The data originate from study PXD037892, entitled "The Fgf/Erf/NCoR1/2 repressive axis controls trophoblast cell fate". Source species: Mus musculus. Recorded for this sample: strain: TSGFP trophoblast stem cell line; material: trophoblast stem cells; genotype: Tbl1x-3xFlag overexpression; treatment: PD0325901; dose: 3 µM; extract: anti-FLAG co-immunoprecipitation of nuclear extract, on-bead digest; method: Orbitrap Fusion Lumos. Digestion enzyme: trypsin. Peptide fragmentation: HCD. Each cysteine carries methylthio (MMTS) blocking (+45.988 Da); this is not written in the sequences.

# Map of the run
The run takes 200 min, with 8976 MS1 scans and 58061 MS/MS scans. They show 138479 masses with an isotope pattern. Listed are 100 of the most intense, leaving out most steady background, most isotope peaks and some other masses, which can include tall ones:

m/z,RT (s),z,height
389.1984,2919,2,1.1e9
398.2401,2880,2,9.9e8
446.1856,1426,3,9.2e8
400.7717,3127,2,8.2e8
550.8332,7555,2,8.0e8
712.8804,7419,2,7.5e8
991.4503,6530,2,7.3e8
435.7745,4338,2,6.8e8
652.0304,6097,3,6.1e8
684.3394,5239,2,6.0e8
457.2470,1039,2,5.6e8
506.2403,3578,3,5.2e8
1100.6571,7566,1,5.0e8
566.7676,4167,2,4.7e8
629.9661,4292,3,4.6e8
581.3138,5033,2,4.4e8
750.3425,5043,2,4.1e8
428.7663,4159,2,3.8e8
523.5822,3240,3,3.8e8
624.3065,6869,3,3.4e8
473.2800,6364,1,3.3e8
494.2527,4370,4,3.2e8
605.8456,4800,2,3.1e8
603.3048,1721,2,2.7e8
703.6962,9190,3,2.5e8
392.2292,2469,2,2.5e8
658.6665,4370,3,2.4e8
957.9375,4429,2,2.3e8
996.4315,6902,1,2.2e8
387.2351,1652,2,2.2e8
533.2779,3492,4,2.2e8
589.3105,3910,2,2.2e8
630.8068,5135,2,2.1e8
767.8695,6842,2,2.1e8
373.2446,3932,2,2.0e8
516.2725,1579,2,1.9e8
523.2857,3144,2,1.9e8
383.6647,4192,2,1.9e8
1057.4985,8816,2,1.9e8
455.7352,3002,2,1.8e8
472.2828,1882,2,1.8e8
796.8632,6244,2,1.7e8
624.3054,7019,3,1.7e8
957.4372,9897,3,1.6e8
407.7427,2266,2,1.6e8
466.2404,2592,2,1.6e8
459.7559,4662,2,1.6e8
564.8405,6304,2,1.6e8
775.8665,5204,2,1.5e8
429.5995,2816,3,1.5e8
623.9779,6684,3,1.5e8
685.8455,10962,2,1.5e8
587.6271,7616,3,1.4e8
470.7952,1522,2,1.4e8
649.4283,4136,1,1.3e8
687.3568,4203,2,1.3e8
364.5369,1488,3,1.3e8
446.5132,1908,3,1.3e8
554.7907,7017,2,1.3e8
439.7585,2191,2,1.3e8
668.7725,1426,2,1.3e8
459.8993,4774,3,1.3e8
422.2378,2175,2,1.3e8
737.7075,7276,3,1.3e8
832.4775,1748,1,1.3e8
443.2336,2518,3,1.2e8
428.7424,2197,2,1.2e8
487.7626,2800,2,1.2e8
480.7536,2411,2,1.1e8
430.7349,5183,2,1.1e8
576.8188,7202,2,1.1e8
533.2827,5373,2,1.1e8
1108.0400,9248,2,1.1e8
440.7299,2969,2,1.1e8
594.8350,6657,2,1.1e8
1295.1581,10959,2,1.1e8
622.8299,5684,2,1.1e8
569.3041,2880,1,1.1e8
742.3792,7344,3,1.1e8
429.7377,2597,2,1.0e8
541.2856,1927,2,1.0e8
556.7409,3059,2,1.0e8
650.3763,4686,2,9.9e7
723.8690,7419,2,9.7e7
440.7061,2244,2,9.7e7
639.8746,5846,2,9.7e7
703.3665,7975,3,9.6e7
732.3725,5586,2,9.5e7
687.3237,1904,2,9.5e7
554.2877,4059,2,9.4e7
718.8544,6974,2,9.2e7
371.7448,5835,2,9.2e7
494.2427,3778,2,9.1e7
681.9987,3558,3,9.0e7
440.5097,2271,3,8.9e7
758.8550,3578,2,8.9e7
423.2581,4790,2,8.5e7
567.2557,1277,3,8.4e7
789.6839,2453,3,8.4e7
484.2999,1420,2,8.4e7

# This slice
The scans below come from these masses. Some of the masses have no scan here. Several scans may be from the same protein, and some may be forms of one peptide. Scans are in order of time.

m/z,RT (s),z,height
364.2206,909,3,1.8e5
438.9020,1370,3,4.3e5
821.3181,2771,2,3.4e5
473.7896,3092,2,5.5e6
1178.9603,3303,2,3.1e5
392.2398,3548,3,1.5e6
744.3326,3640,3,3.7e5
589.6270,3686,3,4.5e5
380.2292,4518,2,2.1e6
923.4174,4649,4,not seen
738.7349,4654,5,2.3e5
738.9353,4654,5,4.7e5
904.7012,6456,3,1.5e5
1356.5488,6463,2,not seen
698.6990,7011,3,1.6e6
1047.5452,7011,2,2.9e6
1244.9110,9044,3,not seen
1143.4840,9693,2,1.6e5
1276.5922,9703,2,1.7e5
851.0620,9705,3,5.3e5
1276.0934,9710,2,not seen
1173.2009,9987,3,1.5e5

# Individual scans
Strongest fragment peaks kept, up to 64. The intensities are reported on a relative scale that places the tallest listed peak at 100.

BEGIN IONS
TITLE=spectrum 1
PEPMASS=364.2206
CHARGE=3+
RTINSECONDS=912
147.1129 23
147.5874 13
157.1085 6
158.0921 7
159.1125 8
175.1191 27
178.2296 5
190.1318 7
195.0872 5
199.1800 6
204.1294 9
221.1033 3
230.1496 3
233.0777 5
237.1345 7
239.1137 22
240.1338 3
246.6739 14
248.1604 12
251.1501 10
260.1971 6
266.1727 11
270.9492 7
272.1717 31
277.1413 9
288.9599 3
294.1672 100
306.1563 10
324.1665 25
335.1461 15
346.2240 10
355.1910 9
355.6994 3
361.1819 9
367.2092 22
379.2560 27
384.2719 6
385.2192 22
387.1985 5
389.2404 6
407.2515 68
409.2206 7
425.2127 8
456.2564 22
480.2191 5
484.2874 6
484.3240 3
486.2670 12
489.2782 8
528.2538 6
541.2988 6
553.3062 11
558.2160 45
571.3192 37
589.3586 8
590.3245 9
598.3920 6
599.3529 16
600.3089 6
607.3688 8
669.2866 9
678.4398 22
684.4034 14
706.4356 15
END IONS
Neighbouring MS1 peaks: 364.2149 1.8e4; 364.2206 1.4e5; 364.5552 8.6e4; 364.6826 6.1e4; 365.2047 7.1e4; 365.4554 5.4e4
ID: RHIISVHTK, probability 50%; else RHILSVHTK, probability 50%
The sequence fits with Ile and with Leu.
From: Zinc finger X-chromosomal protein (Zfx, P17012) (or a close relative)
Ions assigned for the leading candidate: 147.1129 y1 | 248.1604 y2 | 385.2192 y3 | 484.2874 y4 | 571.3192 y5 | 684.4034 y6 | 294.1672 b2 | 147.5874 b2^2 | 407.2515 b3 | 204.1294 b3^2 | 607.3688 b5 | 706.4356 b6 | 230.1496 y2-H2O | 367.2092 y3-H2O | 553.3062 y5-H2O | 277.1413 b2-NH3 | 389.2404 b3-H2O | 589.3586 b5-H2O | 266.1727 a2 | 379.2560 a3 | 678.4398 a6 | 221.1033 HT-H2O internal | 237.1345 VH internal | 239.1137 HT internal | 251.1501 HI internal | 306.1563 SVH-H2O internal | 324.1665 SVH internal | 425.2127 SVHT internal

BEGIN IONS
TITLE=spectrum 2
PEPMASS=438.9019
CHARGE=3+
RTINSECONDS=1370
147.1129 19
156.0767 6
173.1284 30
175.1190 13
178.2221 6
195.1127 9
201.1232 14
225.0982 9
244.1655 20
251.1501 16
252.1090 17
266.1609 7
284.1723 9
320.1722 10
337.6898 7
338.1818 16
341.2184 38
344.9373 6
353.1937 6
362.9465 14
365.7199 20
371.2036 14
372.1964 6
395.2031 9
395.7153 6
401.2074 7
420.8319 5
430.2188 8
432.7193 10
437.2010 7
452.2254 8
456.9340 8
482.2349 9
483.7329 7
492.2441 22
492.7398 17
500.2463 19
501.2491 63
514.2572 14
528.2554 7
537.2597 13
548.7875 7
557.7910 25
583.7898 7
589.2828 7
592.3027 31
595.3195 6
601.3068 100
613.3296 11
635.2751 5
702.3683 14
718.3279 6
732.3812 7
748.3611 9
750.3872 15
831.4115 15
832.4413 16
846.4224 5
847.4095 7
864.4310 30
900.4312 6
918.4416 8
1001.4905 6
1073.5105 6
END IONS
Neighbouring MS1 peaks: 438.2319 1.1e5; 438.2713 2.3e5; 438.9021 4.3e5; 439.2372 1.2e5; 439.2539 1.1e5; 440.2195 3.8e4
ID: ISLHNHLESHK, probability 99%
From: Zinc finger X-chromosomal protein (Zfx, P17012)
Ions assigned: 147.1129 y1 | 284.1723 y2 | 371.2036 y3 | 500.2463 y4 | 613.3296 y5 | 750.3872 y6 | 864.4310 y7 | 432.7193 y7^2 | 1001.4905 y8 | 501.2491 y8^2 | 557.7910 y9^2 | 372.1964 y9^3 | 601.3068 y10^2 | 401.2074 y10^3 | 201.1232 b2 | 702.3683 b6 | 266.1609 y2-H2O | 353.1937 y3-H2O | 482.2349 y4-H2O | 595.3195 y5-H2O | 732.3812 y6-H2O | 846.4224 y7-H2O | 847.4095 y7-NH3 | 492.2441 y8-H2O^2 | 492.7398 y8-NH3^2 | 548.7875 y9-H2O^2 | 592.3027 y10-H2O^2 | 173.1284 a2 | 225.0982 SH internal | 251.1501 LH internal | 252.1090 HN internal | 320.1722 SLH-H2O internal | 338.1818 SLH internal | 452.2254 SLHN internal

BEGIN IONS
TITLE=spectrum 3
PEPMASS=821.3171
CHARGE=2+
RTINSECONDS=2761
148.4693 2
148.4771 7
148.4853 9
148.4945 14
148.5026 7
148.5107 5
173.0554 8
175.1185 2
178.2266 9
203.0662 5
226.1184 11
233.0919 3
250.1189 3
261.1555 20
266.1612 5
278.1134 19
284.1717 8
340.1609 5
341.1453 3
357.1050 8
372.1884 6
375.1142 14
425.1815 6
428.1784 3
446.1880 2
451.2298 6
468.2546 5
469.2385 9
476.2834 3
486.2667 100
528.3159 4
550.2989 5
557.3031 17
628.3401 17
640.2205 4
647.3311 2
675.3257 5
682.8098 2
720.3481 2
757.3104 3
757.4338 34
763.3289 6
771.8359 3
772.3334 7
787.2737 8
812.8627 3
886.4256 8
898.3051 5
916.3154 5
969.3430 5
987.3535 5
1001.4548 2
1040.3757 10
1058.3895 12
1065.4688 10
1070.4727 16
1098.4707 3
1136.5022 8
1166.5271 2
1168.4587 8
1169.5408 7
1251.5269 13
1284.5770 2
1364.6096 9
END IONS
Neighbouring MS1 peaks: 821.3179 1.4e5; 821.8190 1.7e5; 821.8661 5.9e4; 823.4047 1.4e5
ID: no peptide assigned
Seems to contain ions of: YNLDASEEEDSNKK (2+, m/z 821.37): 278.1134 b2 | 476.2834 y4 | 720.3481 y6 | 1065.4688 y9 | 1136.5022 y10 | 1251.5269 y11 | 1364.6096 y12

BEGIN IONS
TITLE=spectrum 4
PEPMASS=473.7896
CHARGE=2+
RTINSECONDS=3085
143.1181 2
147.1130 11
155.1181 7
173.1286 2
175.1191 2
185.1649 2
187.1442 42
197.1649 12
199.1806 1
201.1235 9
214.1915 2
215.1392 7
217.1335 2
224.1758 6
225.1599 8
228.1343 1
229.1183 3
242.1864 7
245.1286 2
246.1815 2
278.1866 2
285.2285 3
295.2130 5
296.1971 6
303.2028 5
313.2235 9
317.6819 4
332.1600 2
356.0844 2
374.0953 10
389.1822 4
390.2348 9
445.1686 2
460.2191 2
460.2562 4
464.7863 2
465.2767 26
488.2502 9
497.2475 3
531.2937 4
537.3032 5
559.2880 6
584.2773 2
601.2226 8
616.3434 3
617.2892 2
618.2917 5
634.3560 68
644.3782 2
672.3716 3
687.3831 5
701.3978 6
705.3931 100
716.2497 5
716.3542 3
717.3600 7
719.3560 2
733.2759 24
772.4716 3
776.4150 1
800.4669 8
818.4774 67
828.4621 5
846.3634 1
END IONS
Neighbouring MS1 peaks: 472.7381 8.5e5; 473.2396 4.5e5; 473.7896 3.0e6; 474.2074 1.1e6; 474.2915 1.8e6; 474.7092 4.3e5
ID: KLAPFSGVK, probability 99%
From: Nuclear receptor corepressor 2 (Ncor2, F8VQL9)
Ions assigned: 147.1130 y1 | 246.1815 y2 | 303.2028 y3 | 390.2348 y4 | 537.3032 y5 | 634.3560 y6 | 317.6819 y6^2 | 705.3931 y7 | 818.4774 y8 | 242.1864 b2 | 313.2235 b3 | 644.3782 b6 | 701.3978 b7 | 800.4669 b8 | 616.3434 y6-H2O | 687.3831 y7-H2O | 224.1758 b2-H2O | 225.1599 b2-NH3 | 295.2130 b3-H2O | 296.1971 b3-NH3 | 214.1915 a2 | 285.2285 a3 | 772.4716 a8 | 464.7863 p-H2O^2 | 465.2767 p-NH3^2 | 217.1335 PF-CO internal | 245.1286 PF internal | 332.1600 PFS internal | 389.1822 PFSG internal | 488.2502 PFSGV internal

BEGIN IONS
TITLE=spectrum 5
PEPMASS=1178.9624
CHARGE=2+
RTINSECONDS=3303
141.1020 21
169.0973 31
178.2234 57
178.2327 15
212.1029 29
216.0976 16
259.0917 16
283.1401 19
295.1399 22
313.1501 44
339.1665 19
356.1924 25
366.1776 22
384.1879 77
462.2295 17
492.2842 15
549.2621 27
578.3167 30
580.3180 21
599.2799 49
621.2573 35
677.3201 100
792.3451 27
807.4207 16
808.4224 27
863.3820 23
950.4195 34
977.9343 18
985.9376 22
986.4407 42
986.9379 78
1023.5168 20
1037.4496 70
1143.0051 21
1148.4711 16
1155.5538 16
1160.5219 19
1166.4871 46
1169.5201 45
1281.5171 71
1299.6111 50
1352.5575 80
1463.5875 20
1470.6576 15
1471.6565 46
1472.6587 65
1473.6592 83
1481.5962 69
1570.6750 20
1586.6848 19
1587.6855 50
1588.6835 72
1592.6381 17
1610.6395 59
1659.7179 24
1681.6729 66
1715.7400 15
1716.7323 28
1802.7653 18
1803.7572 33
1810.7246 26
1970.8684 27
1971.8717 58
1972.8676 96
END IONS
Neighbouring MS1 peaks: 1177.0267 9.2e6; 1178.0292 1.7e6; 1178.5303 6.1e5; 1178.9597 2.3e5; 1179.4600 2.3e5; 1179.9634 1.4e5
ID: SSGGEEEAEEADESSADGASTGER, probability 99%
From: MKIAA0187 protein (Bms1, Q6ZQH0)
Ions assigned: 462.2295 y4 | 549.2621 y5 | 677.3201 y7 | 792.3451 y8 | 863.3820 y9 | 950.4195 y10 | 1037.4496 y11 | 1166.4871 y12 | 1281.5171 y13 | 1352.5575 y14 | 1481.5962 y15 | 1610.6395 y16 | 1681.6729 y17 | 1810.7246 y18 | 1148.4711 y12-H2O | 1463.5875 y15-H2O | 1592.6381 y16-H2O | 216.0976 GAS internal

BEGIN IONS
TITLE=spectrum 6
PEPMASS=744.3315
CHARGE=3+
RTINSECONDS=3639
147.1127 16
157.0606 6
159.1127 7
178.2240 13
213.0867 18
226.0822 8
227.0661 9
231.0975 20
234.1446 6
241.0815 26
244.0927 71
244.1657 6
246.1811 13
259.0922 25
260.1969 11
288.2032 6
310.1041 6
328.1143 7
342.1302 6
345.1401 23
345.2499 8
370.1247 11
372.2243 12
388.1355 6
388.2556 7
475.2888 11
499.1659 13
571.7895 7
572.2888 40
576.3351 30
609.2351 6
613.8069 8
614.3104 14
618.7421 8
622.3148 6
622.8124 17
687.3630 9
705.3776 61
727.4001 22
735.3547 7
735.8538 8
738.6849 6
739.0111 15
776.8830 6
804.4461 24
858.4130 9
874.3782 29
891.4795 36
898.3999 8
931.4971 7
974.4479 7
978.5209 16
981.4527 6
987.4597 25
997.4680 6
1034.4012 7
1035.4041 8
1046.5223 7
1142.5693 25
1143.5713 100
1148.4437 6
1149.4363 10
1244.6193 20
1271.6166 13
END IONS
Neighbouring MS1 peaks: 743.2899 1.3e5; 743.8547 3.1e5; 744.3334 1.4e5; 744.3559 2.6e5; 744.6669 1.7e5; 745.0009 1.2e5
ID: EEEEYKEDNSSSVETSGALK, probability 99%
From: MKIAA0187 protein (Bms1, Q6ZQH0)
Ions assigned: 147.1127 y1 | 260.1969 y2 | 388.2556 y4 | 475.2888 y5 | 576.3351 y6 | 705.3776 y7 | 804.4461 y8 | 891.4795 y9 | 259.0922 b2 | 388.1355 b3 | 687.3630 y7-H2O | 241.0815 b2-H2O | 370.1247 b3-H2O | 499.1659 b4-H2O | 1034.4012 b8-H2O | 1148.4437 b9-H2O | 231.0975 a2 | 1035.4041 b8-H2O 13C

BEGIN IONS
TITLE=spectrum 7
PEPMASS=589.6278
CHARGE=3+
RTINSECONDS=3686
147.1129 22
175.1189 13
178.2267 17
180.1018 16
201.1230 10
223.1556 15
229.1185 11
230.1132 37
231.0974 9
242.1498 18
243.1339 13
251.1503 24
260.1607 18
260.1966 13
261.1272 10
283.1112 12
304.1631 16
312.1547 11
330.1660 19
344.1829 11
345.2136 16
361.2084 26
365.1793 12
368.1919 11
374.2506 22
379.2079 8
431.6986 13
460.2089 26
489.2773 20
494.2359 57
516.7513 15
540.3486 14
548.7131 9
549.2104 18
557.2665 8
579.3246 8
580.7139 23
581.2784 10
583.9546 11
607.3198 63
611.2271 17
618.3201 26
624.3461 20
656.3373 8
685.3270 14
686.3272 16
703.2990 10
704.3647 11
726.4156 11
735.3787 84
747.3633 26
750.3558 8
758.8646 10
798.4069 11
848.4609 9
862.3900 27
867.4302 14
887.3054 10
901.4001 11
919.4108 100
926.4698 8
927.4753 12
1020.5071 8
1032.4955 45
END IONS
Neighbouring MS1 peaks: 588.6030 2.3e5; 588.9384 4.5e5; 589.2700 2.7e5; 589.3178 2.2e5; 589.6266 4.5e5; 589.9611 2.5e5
ID: HLQDLQLGDEEDARK, probability 99%
From: MKIAA0187 protein (Bms1, Q6ZQH0)
Ions assigned: 147.1129 y1 | 374.2506 y3 | 489.2773 y4 | 618.3201 y5 | 747.3633 y6 | 862.3900 y7 | 431.6986 y7^2 | 919.4108 y8 | 460.2089 y8^2 | 1032.4955 y9 | 516.7513 y9^2 | 758.8646 y13^2 | 251.1503 b2 | 379.2079 b3 | 494.2359 b4 | 607.3198 b5 | 304.1631 b5^2 | 735.3787 b6 | 368.1919 b6^2 | 848.4609 b7 | 1020.5071 b9 | 365.1793 y6-H2O^2 | 901.4001 y8-H2O | 686.3272 y12-NH3^2 | 750.3558 y13-NH3^2 | 223.1556 a2 | 579.3246 a5 | 583.9546 p-NH3^3 | 201.1230 DL-CO internal | 229.1185 DL internal | 242.1498 LQ internal

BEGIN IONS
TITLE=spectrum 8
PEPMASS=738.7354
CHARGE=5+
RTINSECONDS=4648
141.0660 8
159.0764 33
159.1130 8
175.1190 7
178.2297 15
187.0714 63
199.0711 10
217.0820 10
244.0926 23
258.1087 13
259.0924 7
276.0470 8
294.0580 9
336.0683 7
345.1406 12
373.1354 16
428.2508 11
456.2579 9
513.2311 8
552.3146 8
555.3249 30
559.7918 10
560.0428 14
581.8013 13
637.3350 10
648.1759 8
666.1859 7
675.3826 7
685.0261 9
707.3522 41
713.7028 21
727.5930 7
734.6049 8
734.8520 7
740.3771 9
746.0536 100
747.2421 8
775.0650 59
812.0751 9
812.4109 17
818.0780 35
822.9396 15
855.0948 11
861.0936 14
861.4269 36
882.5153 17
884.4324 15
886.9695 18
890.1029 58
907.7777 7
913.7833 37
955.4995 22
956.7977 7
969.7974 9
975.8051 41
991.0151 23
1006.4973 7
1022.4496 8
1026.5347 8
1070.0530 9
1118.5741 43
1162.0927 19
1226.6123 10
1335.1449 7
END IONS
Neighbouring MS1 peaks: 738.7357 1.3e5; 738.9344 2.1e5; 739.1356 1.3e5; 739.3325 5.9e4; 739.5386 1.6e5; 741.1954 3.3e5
ID: DAGECGSVGEASEESPSAAHQWRPHADAQKPSPVR, probability 99%
From: MKIAA0187 protein (Bms1, Q6ZQH0)
Ions assigned: 175.1190 y1 | 555.3249 y5 | 882.5153 y8 | 822.9396 y14^2 | 886.9695 y15^2 | 955.4995 y16^2 | 637.3350 y16^3 | 991.0151 y17^2 | 1026.5347 y18^2 | 1070.0530 y19^2 | 713.7028 y19^3 | 1118.5741 y20^2 | 746.0536 y20^3 | 1162.0927 y21^2 | 775.0650 y21^3 | 1226.6123 y22^2 | 818.0780 y22^3 | 861.0936 y23^3 | 890.1029 y24^3 | 913.7833 y25^3 | 956.7977 y26^3 | 975.8051 y27^3 | 187.0714 b2 | 244.0926 b3 | 373.1354 b4 | 666.1859 b7 | 648.1759 b7-H2O | 747.2421 b8-H2O | 159.0764 a2 | 345.1406 a4 | 199.0711 SE-H2O internal | 217.0820 SE internal | 258.1087 AGE internal | 259.0924 EE internal | 276.0470 CGS-H2O internal | 294.0580 CGS internal | 336.0683 GEC internal | 861.4269 y23^3 13C

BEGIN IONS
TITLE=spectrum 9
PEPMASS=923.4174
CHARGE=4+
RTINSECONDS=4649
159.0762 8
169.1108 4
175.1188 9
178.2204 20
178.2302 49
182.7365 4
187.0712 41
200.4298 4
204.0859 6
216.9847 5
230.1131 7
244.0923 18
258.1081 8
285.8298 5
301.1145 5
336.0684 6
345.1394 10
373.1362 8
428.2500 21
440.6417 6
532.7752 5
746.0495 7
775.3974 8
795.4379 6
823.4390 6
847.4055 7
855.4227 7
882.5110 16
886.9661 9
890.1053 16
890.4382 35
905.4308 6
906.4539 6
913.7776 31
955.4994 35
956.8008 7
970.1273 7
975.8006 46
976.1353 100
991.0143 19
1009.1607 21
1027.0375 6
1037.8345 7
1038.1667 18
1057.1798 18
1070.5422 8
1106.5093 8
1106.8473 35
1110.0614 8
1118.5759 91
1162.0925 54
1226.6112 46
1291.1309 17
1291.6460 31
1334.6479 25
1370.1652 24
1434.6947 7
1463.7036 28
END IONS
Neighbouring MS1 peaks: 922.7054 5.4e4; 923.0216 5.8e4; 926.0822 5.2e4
ID: DAGECGSVGEASEESPSAAHQWRPHADAQKPSPVR selected as M+1, probability 99%
From: MKIAA0187 protein (Bms1, Q6ZQH0)
Ions assigned: 175.1188 y1 | 882.5110 y8 | 886.9661 y15^2 | 955.4994 y16^2 | 991.0143 y17^2 | 1118.5759 y20^2 | 746.0495 y20^3 | 1162.0925 y21^2 | 1226.6112 y22^2 | 1291.1309 y23^2 | 1334.6479 y24^2 | 890.1053 y24^3 | 1370.1652 y25^2 | 913.7776 y25^3 | 1434.6947 y26^2 | 956.8008 y26^3 | 975.8006 y27^3 | 1037.8345 y29^3 | 1106.5093 y31^3 | 187.0712 b2 | 244.0923 b3 | 373.1362 b4 | 1110.0614 y20-NH3^2 | 159.0762 a2 | 345.1394 a4 | 230.1131 SAA internal | 258.1081 AGE internal | 336.0684 GEC internal | 890.4382 y24^3 13C | 976.1353 y27^3 13C | 1038.1667 y29^3 13C | 1106.8473 y31^3 13C

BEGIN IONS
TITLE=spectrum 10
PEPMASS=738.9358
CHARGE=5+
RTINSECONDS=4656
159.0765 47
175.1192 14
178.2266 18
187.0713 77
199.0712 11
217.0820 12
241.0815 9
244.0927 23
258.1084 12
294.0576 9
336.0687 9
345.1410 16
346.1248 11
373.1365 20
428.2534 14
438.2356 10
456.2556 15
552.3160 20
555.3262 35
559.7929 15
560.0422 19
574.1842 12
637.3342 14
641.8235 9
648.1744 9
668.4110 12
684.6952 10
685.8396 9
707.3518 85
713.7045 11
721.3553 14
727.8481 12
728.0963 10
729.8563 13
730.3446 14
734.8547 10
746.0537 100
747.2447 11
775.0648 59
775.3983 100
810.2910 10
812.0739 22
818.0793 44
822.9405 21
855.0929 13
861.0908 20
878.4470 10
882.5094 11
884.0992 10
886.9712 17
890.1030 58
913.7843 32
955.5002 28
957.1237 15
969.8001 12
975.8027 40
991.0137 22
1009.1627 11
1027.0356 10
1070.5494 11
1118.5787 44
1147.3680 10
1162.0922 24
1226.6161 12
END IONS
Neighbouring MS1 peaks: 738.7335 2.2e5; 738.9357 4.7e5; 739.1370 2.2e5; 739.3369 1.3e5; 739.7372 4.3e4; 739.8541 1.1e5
ID: DAGECGSVGEASEESPSAAHQWRPHADAQKPSPVR selected as M+1, probability 99%
From: MKIAA0187 protein (Bms1, Q6ZQH0)
Ions assigned: 175.1192 y1 | 555.3262 y5 | 882.5094 y8 | 822.9405 y14^2 | 886.9712 y15^2 | 955.5002 y16^2 | 637.3342 y16^3 | 991.0137 y17^2 | 684.6952 y18^3 | 713.7045 y19^3 | 1118.5787 y20^2 | 746.0537 y20^3 | 1162.0922 y21^2 | 775.0648 y21^3 | 1226.6161 y22^2 | 818.0793 y22^3 | 861.0908 y23^3 | 890.1030 y24^3 | 913.7843 y25^3 | 975.8027 y27^3 | 187.0713 b2 | 244.0927 b3 | 373.1365 b4 | 648.1744 b7-H2O | 747.2447 b8-H2O | 159.0765 a2 | 345.1410 a4 | 199.0712 SE-H2O internal | 217.0820 SE internal | 258.1084 AGE internal | 294.0576 CGS internal | 336.0687 GEC internal | 346.1248 SEE internal | 775.3983 y21^3 13C

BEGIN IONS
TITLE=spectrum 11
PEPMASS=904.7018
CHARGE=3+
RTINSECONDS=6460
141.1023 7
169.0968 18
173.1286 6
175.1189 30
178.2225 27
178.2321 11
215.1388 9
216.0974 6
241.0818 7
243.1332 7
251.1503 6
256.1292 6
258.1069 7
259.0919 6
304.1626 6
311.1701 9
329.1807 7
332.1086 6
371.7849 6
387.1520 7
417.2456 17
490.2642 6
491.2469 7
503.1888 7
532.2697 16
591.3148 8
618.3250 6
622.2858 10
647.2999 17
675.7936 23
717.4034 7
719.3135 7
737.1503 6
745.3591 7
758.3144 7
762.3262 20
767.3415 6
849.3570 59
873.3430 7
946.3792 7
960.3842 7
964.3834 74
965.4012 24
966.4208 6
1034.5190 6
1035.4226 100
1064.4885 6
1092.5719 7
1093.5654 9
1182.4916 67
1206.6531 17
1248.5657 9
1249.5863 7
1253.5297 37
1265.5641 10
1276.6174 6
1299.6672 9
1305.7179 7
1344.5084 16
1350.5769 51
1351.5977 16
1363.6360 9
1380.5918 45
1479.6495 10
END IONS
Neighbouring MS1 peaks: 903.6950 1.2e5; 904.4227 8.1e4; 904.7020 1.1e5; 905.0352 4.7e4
ID: LEEQEEDSEADSPAFADSDDDLER, probability 99%
From: MKIAA0187 protein (Bms1, Q6ZQH0)
Ions assigned: 175.1189 y1 | 304.1626 y2 | 417.2456 y3 | 532.2697 y4 | 647.2999 y5 | 762.3262 y6 | 849.3570 y7 | 964.3834 y8 | 1035.4226 y9 | 1182.4916 y10 | 1253.5297 y11 | 1350.5769 y12 | 675.7936 y12^2 | 719.3135 y13^2 | 243.1332 b2 | 758.3144 b6 | 873.3430 b7 | 960.3842 b8 | 946.3792 y8-H2O | 1344.5084 b12-H2O | 215.1388 a2 | 141.1023 PA-CO internal | 169.0968 PA internal | 241.0818 EE-H2O internal | 256.1292 SPA internal | 258.1069 EQ internal | 259.0919 EE internal | 332.1086 EDS internal | 387.1520 EEQ internal

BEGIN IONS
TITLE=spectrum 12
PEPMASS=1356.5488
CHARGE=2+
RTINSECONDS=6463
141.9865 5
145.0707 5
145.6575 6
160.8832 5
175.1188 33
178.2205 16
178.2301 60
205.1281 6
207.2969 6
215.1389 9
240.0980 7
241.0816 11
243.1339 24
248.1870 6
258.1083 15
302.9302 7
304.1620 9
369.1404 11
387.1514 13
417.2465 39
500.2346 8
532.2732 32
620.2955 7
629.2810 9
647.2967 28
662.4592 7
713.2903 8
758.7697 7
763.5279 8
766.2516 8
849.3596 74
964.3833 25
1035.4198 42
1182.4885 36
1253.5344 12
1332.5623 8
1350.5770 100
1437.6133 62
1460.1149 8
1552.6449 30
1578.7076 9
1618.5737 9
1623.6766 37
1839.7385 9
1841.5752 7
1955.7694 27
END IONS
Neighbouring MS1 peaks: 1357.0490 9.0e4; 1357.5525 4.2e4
Same neutral mass as scan 11, in a different charge state and at about the same time. The peaks in common include scan 11's y4, y5, y7, y8, y9, y10, y11 and y12.
ID: LEEQEEDSEADSPAFADSDDDLER, probability 99%
From: MKIAA0187 protein (Bms1, Q6ZQH0)
Ions assigned: 175.1188 y1 | 304.1620 y2 | 417.2465 y3 | 532.2732 y4 | 647.2967 y5 | 849.3596 y7 | 964.3833 y8 | 1035.4198 y9 | 1182.4885 y10 | 1253.5344 y11 | 1350.5770 y12 | 1437.6133 y13 | 1552.6449 y14 | 1623.6766 y15 | 1839.7385 y17 | 243.1339 b2 | 500.2346 b4 | 629.2810 b5 | 1332.5623 y12-H2O | 215.1389 a2 | 240.0980 EQ-H2O internal | 258.1083 EQ internal | 369.1404 EEQ-H2O internal | 387.1514 EEQ internal

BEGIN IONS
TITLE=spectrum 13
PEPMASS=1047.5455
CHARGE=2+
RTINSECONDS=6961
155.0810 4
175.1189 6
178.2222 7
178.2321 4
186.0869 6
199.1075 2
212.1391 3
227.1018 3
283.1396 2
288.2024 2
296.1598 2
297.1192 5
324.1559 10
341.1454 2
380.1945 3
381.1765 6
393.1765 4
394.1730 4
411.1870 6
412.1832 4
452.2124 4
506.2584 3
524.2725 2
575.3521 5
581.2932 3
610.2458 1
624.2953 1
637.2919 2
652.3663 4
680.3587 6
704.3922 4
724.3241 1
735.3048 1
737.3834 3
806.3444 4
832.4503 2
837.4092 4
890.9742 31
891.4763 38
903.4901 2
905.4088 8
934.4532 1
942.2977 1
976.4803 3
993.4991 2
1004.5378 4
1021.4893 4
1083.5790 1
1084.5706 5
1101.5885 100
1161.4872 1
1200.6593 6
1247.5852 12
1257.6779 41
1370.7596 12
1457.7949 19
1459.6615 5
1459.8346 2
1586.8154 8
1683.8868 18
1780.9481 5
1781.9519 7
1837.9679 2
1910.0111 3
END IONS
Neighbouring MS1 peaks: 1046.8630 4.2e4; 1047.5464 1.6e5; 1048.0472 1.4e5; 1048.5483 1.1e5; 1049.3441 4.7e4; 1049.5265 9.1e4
ID: GQAGPPESLGVPTAQETSVLR, probability 99%
From: Nuclear receptor corepressor 2 (Ncor2, F8VQL9)
Ions assigned: 175.1189 y1 | 288.2024 y2 | 575.3521 y5 | 704.3922 y6 | 832.4503 y7 | 903.4901 y8 | 1004.5378 y9 | 1101.5885 y10 | 1200.6593 y11 | 1257.6779 y12 | 1370.7596 y13 | 1457.7949 y14 | 1683.8868 y16 | 1780.9481 y17 | 890.9742 y17^2 | 1837.9679 y18 | 186.0869 b2 | 637.2919 b7 | 724.3241 b8 | 837.4092 b9 | 993.4991 b11 | 1083.5790 y10-H2O | 1084.5706 y10-NH3 | 297.1192 b4-NH3 | 394.1730 b5-NH3 | 976.4803 b11-NH3 | 155.0810 GP internal | 199.1075 PT internal | 227.1018 PE internal | 324.1559 PPE internal | 381.1765 GPPE internal | 411.1870 PPES internal | 524.2725 PPESL internal | 581.2932 PPESLG internal | 891.4763 y17^2 13C | 1781.9519 y17 13C

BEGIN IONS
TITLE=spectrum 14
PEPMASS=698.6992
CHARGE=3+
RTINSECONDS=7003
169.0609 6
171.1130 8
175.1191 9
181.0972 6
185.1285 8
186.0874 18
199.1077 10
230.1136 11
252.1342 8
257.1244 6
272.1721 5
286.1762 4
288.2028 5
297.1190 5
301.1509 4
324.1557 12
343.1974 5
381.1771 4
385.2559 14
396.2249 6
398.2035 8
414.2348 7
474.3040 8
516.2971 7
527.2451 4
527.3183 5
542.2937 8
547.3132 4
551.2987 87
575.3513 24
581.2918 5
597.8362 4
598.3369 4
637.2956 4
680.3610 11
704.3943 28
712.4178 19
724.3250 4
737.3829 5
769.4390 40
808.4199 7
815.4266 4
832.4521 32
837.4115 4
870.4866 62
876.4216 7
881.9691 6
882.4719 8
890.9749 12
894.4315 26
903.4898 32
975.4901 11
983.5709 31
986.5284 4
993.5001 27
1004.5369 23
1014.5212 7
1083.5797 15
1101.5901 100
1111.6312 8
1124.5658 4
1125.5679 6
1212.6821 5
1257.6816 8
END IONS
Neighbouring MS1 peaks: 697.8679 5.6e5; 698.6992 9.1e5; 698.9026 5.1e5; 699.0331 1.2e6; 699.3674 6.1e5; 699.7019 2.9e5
Same neutral mass as scan 13, in a different charge state. Shared peaks include that scan's y5, y6, y7, y8, y9, y10, y12 and y17^2.
ID: GQAGPPESLGVPTAQETSVLR, probability 99%
From: Nuclear receptor corepressor 2 (Ncor2, F8VQL9)
Ions assigned: 175.1191 y1 | 288.2028 y2 | 474.3040 y4 | 575.3513 y5 | 704.3943 y6 | 832.4521 y7 | 903.4898 y8 | 1004.5369 y9 | 1101.5901 y10 | 551.2987 y10^2 | 1257.6816 y12 | 890.9749 y17^2 | 186.0874 b2 | 257.1244 b3 | 637.2956 b7 | 724.3250 b8 | 837.4115 b9 | 894.4315 b10 | 993.5001 b11 | 815.4266 y7-NH3 | 986.5284 y9-H2O | 1083.5797 y10-H2O | 542.2937 y10-H2O^2 | 881.9691 y17-H2O^2 | 169.0609 b2-NH3 | 297.1190 b4-NH3 | 876.4216 b10-H2O | 975.4901 b11-H2O | 171.1130 LG internal | 181.0972 PT-H2O internal | 199.1077 PT internal | 252.1342 GPP internal | 301.1509 TAQ internal | 324.1557 PPE internal | 381.1771 GPPE internal | 398.2035 PTAQ internal | 527.2451 PTAQE internal | 581.2918 PPESLG internal | 882.4719 y17-H2O^2 13C

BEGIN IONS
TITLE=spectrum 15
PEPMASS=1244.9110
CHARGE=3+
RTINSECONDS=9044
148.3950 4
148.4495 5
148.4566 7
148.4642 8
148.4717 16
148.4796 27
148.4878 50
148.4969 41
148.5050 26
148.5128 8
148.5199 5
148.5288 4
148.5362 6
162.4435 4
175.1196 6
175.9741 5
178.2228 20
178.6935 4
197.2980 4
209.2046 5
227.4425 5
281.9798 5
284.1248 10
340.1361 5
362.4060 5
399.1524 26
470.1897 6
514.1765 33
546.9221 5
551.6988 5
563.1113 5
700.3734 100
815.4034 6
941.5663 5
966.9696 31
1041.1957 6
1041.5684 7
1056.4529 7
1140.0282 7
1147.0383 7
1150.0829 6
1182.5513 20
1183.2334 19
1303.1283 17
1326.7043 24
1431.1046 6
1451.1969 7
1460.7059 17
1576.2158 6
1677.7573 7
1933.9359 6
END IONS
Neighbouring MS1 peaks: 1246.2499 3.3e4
ID: ADPGEDDLGGTVDIVESEPENEHGVELLDPNNSIR selected as M+1, probability 90%
From: Zinc finger X-chromosomal protein (Zfx, P17012)
Ions assigned: 175.1196 y1 | 700.3734 y6 | 815.4034 y7 | 1041.5684 y9 | 1326.7043 y12 | 966.9696 y17^2 | 1303.1283 y23^2 | 1182.5513 y33^3 | 284.1248 b3 | 470.1897 b5 | 1451.1969 y27-H2O^2 | 399.1524 DPGE internal | 514.1765 PGEDD internal

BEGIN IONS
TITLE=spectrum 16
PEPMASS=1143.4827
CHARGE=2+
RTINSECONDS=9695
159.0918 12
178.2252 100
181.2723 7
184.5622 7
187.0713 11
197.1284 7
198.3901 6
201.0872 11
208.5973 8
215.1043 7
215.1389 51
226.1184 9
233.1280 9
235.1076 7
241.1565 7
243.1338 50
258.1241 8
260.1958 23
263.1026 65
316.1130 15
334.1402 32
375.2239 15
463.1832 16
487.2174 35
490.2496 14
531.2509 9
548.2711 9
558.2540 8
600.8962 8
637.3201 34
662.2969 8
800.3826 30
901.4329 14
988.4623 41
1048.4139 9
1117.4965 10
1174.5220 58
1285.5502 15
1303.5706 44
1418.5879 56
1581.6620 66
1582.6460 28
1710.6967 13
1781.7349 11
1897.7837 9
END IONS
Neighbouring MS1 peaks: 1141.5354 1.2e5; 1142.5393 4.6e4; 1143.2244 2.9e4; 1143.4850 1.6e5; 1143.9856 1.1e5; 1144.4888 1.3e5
ID: ELFDAEYDEGESTYFDDLK, probability 99%
From: MKIAA0187 protein (Bms1, Q6ZQH0)
Ions assigned: 260.1958 y2 | 375.2239 y3 | 490.2496 y4 | 637.3201 y5 | 800.3826 y6 | 901.4329 y7 | 988.4623 y8 | 1117.4965 y9 | 1174.5220 y10 | 1303.5706 y11 | 1418.5879 y12 | 1581.6620 y13 | 1710.6967 y14 | 1781.7349 y15 | 243.1338 b2 | 1285.5502 y11-H2O | 487.2174 b4-H2O | 558.2540 b5-H2O | 215.1389 a2 | 187.0713 DA internal | 201.0872 AE internal | 235.1076 FD-CO internal | 263.1026 FD internal | 316.1130 DAE internal | 334.1402 FDA internal | 463.1832 FDAE internal

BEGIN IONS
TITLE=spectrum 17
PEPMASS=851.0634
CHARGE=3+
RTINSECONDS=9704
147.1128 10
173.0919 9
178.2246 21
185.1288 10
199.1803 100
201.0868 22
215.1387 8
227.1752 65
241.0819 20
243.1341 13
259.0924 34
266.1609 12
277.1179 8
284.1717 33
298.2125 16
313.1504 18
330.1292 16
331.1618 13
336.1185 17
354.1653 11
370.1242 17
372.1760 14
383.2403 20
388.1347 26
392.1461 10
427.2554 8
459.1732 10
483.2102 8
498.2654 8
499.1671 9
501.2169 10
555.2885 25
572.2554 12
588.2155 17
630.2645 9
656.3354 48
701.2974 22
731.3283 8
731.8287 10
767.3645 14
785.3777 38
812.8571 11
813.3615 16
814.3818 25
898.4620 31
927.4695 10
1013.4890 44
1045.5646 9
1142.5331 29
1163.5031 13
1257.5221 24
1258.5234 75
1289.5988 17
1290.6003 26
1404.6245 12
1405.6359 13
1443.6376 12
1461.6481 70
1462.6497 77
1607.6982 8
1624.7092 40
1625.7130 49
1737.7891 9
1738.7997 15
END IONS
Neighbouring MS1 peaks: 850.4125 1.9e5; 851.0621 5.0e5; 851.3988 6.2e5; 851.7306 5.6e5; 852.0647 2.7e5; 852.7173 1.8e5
ID: ILAEEEELYGDFEDLETGDVHK, probability 99%
From: MKIAA0187 protein (Bms1, Q6ZQH0)
Ions assigned: 147.1128 y1 | 284.1717 y2 | 383.2403 y3 | 498.2654 y4 | 555.2885 y5 | 656.3354 y6 | 785.3777 y7 | 898.4620 y8 | 1013.4890 y9 | 1142.5331 y10 | 1289.5988 y11 | 1404.6245 y12 | 1461.6481 y13 | 731.3283 y13^2 | 1624.7092 y14 | 812.8571 y14^2 | 1737.7891 y15 | 813.3615 y21^3 | 227.1752 b2 | 298.2125 b3 | 427.2554 b4 | 814.3818 b7 | 927.4695 b8 | 266.1609 y2-H2O | 767.3645 y7-H2O | 1443.6376 y13-H2O | 1607.6982 y14-NH3 | 199.1803 a2 | 173.0919 AE-CO internal | 185.1288 LA internal | 201.0868 AE internal | 215.1387 EL-CO internal | 241.0819 EE-H2O internal | 243.1341 EL internal | 259.0924 EE internal | 277.1179 FE internal | 330.1292 AEE internal | 336.1185 YGD internal | 354.1653 EEL-H2O internal | 370.1242 EEE-H2O internal | 372.1760 EEL internal | 388.1347 EEE internal | 392.1461 DFE internal | 459.1732 AEEE internal | 501.2169 EEEL internal | 731.8287 y13^2 13C | 1290.6003 y11 13C | 1405.6359 y12 13C | 1462.6497 y13 13C | 1625.7130 y14 13C | 1738.7997 y15 13C

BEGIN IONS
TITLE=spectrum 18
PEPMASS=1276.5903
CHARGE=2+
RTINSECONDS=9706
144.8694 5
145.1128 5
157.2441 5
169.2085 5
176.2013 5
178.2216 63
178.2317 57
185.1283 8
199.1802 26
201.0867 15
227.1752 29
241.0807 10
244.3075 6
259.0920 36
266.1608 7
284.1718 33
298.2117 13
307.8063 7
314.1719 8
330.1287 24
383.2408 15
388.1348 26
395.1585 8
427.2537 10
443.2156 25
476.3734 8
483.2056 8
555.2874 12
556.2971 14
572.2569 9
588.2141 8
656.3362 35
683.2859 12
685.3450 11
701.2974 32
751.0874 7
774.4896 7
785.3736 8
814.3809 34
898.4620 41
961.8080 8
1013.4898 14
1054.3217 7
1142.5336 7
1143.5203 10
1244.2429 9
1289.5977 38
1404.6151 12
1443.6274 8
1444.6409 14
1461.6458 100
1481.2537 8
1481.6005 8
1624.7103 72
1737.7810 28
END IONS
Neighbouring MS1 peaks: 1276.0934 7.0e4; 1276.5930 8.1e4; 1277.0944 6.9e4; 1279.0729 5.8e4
ID: ILAEEEELYGDFEDLETGDVHK selected as M+1, probability 99%
From: MKIAA0187 protein (Bms1, Q6ZQH0)
Ions assigned: 284.1718 y2 | 383.2408 y3 | 555.2874 y5 | 656.3362 y6 | 785.3736 y7 | 898.4620 y8 | 1013.4898 y9 | 1142.5336 y10 | 1289.5977 y11 | 1404.6151 y12 | 1461.6458 y13 | 1624.7103 y14 | 1737.7810 y15 | 227.1752 b2 | 298.2117 b3 | 427.2537 b4 | 556.2971 b5 | 685.3450 b6 | 814.3809 b7 | 266.1608 y2-H2O | 1443.6274 y13-H2O | 199.1802 a2 | 185.1283 LA internal | 201.0867 AE internal | 241.0807 EE-H2O internal | 259.0920 EE internal | 314.1719 LAE internal | 330.1287 AEE internal | 388.1348 EEE internal | 443.2156 LAEE internal | 1444.6409 y13-H2O 13C

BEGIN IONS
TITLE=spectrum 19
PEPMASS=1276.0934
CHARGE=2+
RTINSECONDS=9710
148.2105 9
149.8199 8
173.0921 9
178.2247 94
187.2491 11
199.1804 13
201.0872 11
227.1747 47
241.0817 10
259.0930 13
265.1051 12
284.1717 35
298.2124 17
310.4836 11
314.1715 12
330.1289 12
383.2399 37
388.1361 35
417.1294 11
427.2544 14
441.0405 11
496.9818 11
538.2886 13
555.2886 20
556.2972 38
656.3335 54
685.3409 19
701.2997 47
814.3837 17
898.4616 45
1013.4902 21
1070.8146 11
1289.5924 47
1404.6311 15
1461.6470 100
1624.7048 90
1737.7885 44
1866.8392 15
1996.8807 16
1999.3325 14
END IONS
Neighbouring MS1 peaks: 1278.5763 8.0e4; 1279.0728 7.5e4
Same neutral mass as scan 17, in a different charge state and at about the same time. Shared peaks include scan 17's y6, y8, y9, y11, y12, y13, y14 and y15.
ID: ILAEEEELYGDFEDLETGDVHK, probability 99%
From: MKIAA0187 protein (Bms1, Q6ZQH0)
Ions assigned: 284.1717 y2 | 383.2399 y3 | 555.2886 y5 | 656.3335 y6 | 898.4616 y8 | 1013.4902 y9 | 1289.5924 y11 | 1404.6311 y12 | 1461.6470 y13 | 1624.7048 y14 | 1737.7885 y15 | 1866.8392 y16 | 227.1747 b2 | 298.2124 b3 | 427.2544 b4 | 556.2972 b5 | 685.3409 b6 | 814.3837 b7 | 1996.8807 b17 | 538.2886 b5-H2O | 199.1804 a2 | 173.0921 AE-CO internal | 201.0872 AE internal | 241.0817 EE-H2O internal | 259.0930 EE internal | 314.1715 LAE internal | 330.1289 AEE internal | 388.1361 EEE internal

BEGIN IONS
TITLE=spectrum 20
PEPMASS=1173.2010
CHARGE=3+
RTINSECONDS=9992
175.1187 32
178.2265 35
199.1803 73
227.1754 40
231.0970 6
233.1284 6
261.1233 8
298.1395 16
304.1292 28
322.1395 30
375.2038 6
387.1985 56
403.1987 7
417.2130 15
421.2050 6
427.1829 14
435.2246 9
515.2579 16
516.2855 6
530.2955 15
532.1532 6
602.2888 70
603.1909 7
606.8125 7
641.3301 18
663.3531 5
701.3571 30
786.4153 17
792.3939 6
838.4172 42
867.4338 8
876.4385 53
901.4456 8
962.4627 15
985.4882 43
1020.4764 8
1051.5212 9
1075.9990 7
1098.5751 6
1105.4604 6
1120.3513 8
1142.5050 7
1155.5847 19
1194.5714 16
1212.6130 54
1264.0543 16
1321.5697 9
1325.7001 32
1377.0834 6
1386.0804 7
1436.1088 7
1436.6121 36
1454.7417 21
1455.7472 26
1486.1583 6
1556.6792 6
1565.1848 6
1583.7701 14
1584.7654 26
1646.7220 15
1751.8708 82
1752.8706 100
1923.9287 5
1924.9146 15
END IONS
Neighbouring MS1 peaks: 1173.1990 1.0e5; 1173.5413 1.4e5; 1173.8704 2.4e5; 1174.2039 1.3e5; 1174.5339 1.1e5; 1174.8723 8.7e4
ID: LIYGTVTEDNEDEDGDPAEELGGLFHVSQPDR, probability 99%
From: MKIAA0187 protein (Bms1, Q6ZQH0)
Ions assigned: 175.1187 y1 | 387.1985 y3 | 515.2579 y4 | 602.2888 y5 | 701.3571 y6 | 838.4172 y7 | 985.4882 y8 | 1098.5751 y9 | 1155.5847 y10 | 1212.6130 y11 | 606.8125 y11^2 | 1325.7001 y12 | 663.3531 y12^2 | 1454.7417 y13 | 1583.7701 y14 | 792.3939 y14^2 | 1751.8708 y16 | 876.4385 y16^2 | 1923.9287 y18 | 962.4627 y18^2 | 1436.1088 y26^2 | 227.1754 b2 | 867.4338 y16-H2O^2 | 1377.0834 y25-NH3^2 | 530.2955 b5-H2O | 199.1803 a2 | 231.0970 TE internal | 298.1395 PAE internal | 304.1292 YGT-H2O internal | 322.1395 YGT internal | 375.2038 GGLF internal | 421.2050 YGTV internal | 427.1829 PAEE internal | 435.2246 IYGT internal | 1455.7472 y13 13C | 1584.7654 y14 13C | 1752.8706 y16 13C

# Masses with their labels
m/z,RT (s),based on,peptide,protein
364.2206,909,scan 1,RHIISVHTK (I or L uncertain),Zfx (or a close relative)
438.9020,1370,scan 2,ISLHNHLESHK,Zfx
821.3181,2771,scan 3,unknown,-
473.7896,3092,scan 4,KLAPFSGVK,Ncor2
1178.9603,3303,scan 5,SSGGEEEAEEADESSADGASTGER,Bms1
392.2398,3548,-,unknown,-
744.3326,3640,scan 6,EEEEYKEDNSSSVETSGALK,Bms1
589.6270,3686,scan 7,HLQDLQLGDEEDARK,Bms1
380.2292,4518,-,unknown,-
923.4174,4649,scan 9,DAGECGSVGEASEESPSAAHQWRPHADAQKPSPVR selected as M+1,Bms1
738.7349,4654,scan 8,DAGECGSVGEASEESPSAAHQWRPHADAQKPSPVR,Bms1
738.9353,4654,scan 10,DAGECGSVGEASEESPSAAHQWRPHADAQKPSPVR selected as M+1,Bms1
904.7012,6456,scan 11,LEEQEEDSEADSPAFADSDDDLER,Bms1
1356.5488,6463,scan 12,LEEQEEDSEADSPAFADSDDDLER,Bms1
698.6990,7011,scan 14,GQAGPPESLGVPTAQETSVLR,Ncor2
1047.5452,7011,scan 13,GQAGPPESLGVPTAQETSVLR,Ncor2
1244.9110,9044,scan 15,ADPGEDDLGGTVDIVESEPENEHGVELLDPNNSIR selected as M+1,Zfx
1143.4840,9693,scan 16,ELFDAEYDEGESTYFDDLK,Bms1
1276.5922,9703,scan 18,ILAEEEELYGDFEDLETGDVHK selected as M+1,Bms1
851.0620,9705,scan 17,ILAEEEELYGDFEDLETGDVHK,Bms1
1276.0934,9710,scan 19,ILAEEEELYGDFEDLETGDVHK,Bms1
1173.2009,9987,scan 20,LIYGTVTEDNEDEDGDPAEELGGLFHVSQPDR,Bms1

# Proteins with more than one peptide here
- Scans 1, 2 and 15: 3 peptides of Zinc finger X-chromosomal protein (Zfx, P17012). These scans cover residues 253-287, 463-473 and 644-652 of its 799 residues. 1 of the peptides could also come from a close relative.
- Scans 4, 13 and 14: 2 peptides of Nuclear receptor corepressor 2 (Ncor2, F8VQL9). These scans cover residues 1166-1174 and 1182-1202 of its 2507 residues.
- Scans 5, 6, 7, 8, 9, 10, 11, 12, 16, 17, 18, 19 and 20: 8 peptides of MKIAA0187 protein (Bms1, Q6ZQH0). These scans cover residues 28-42, 497-579, 653-672, 698-729, 778-799 and 841-859 of its 1287 residues.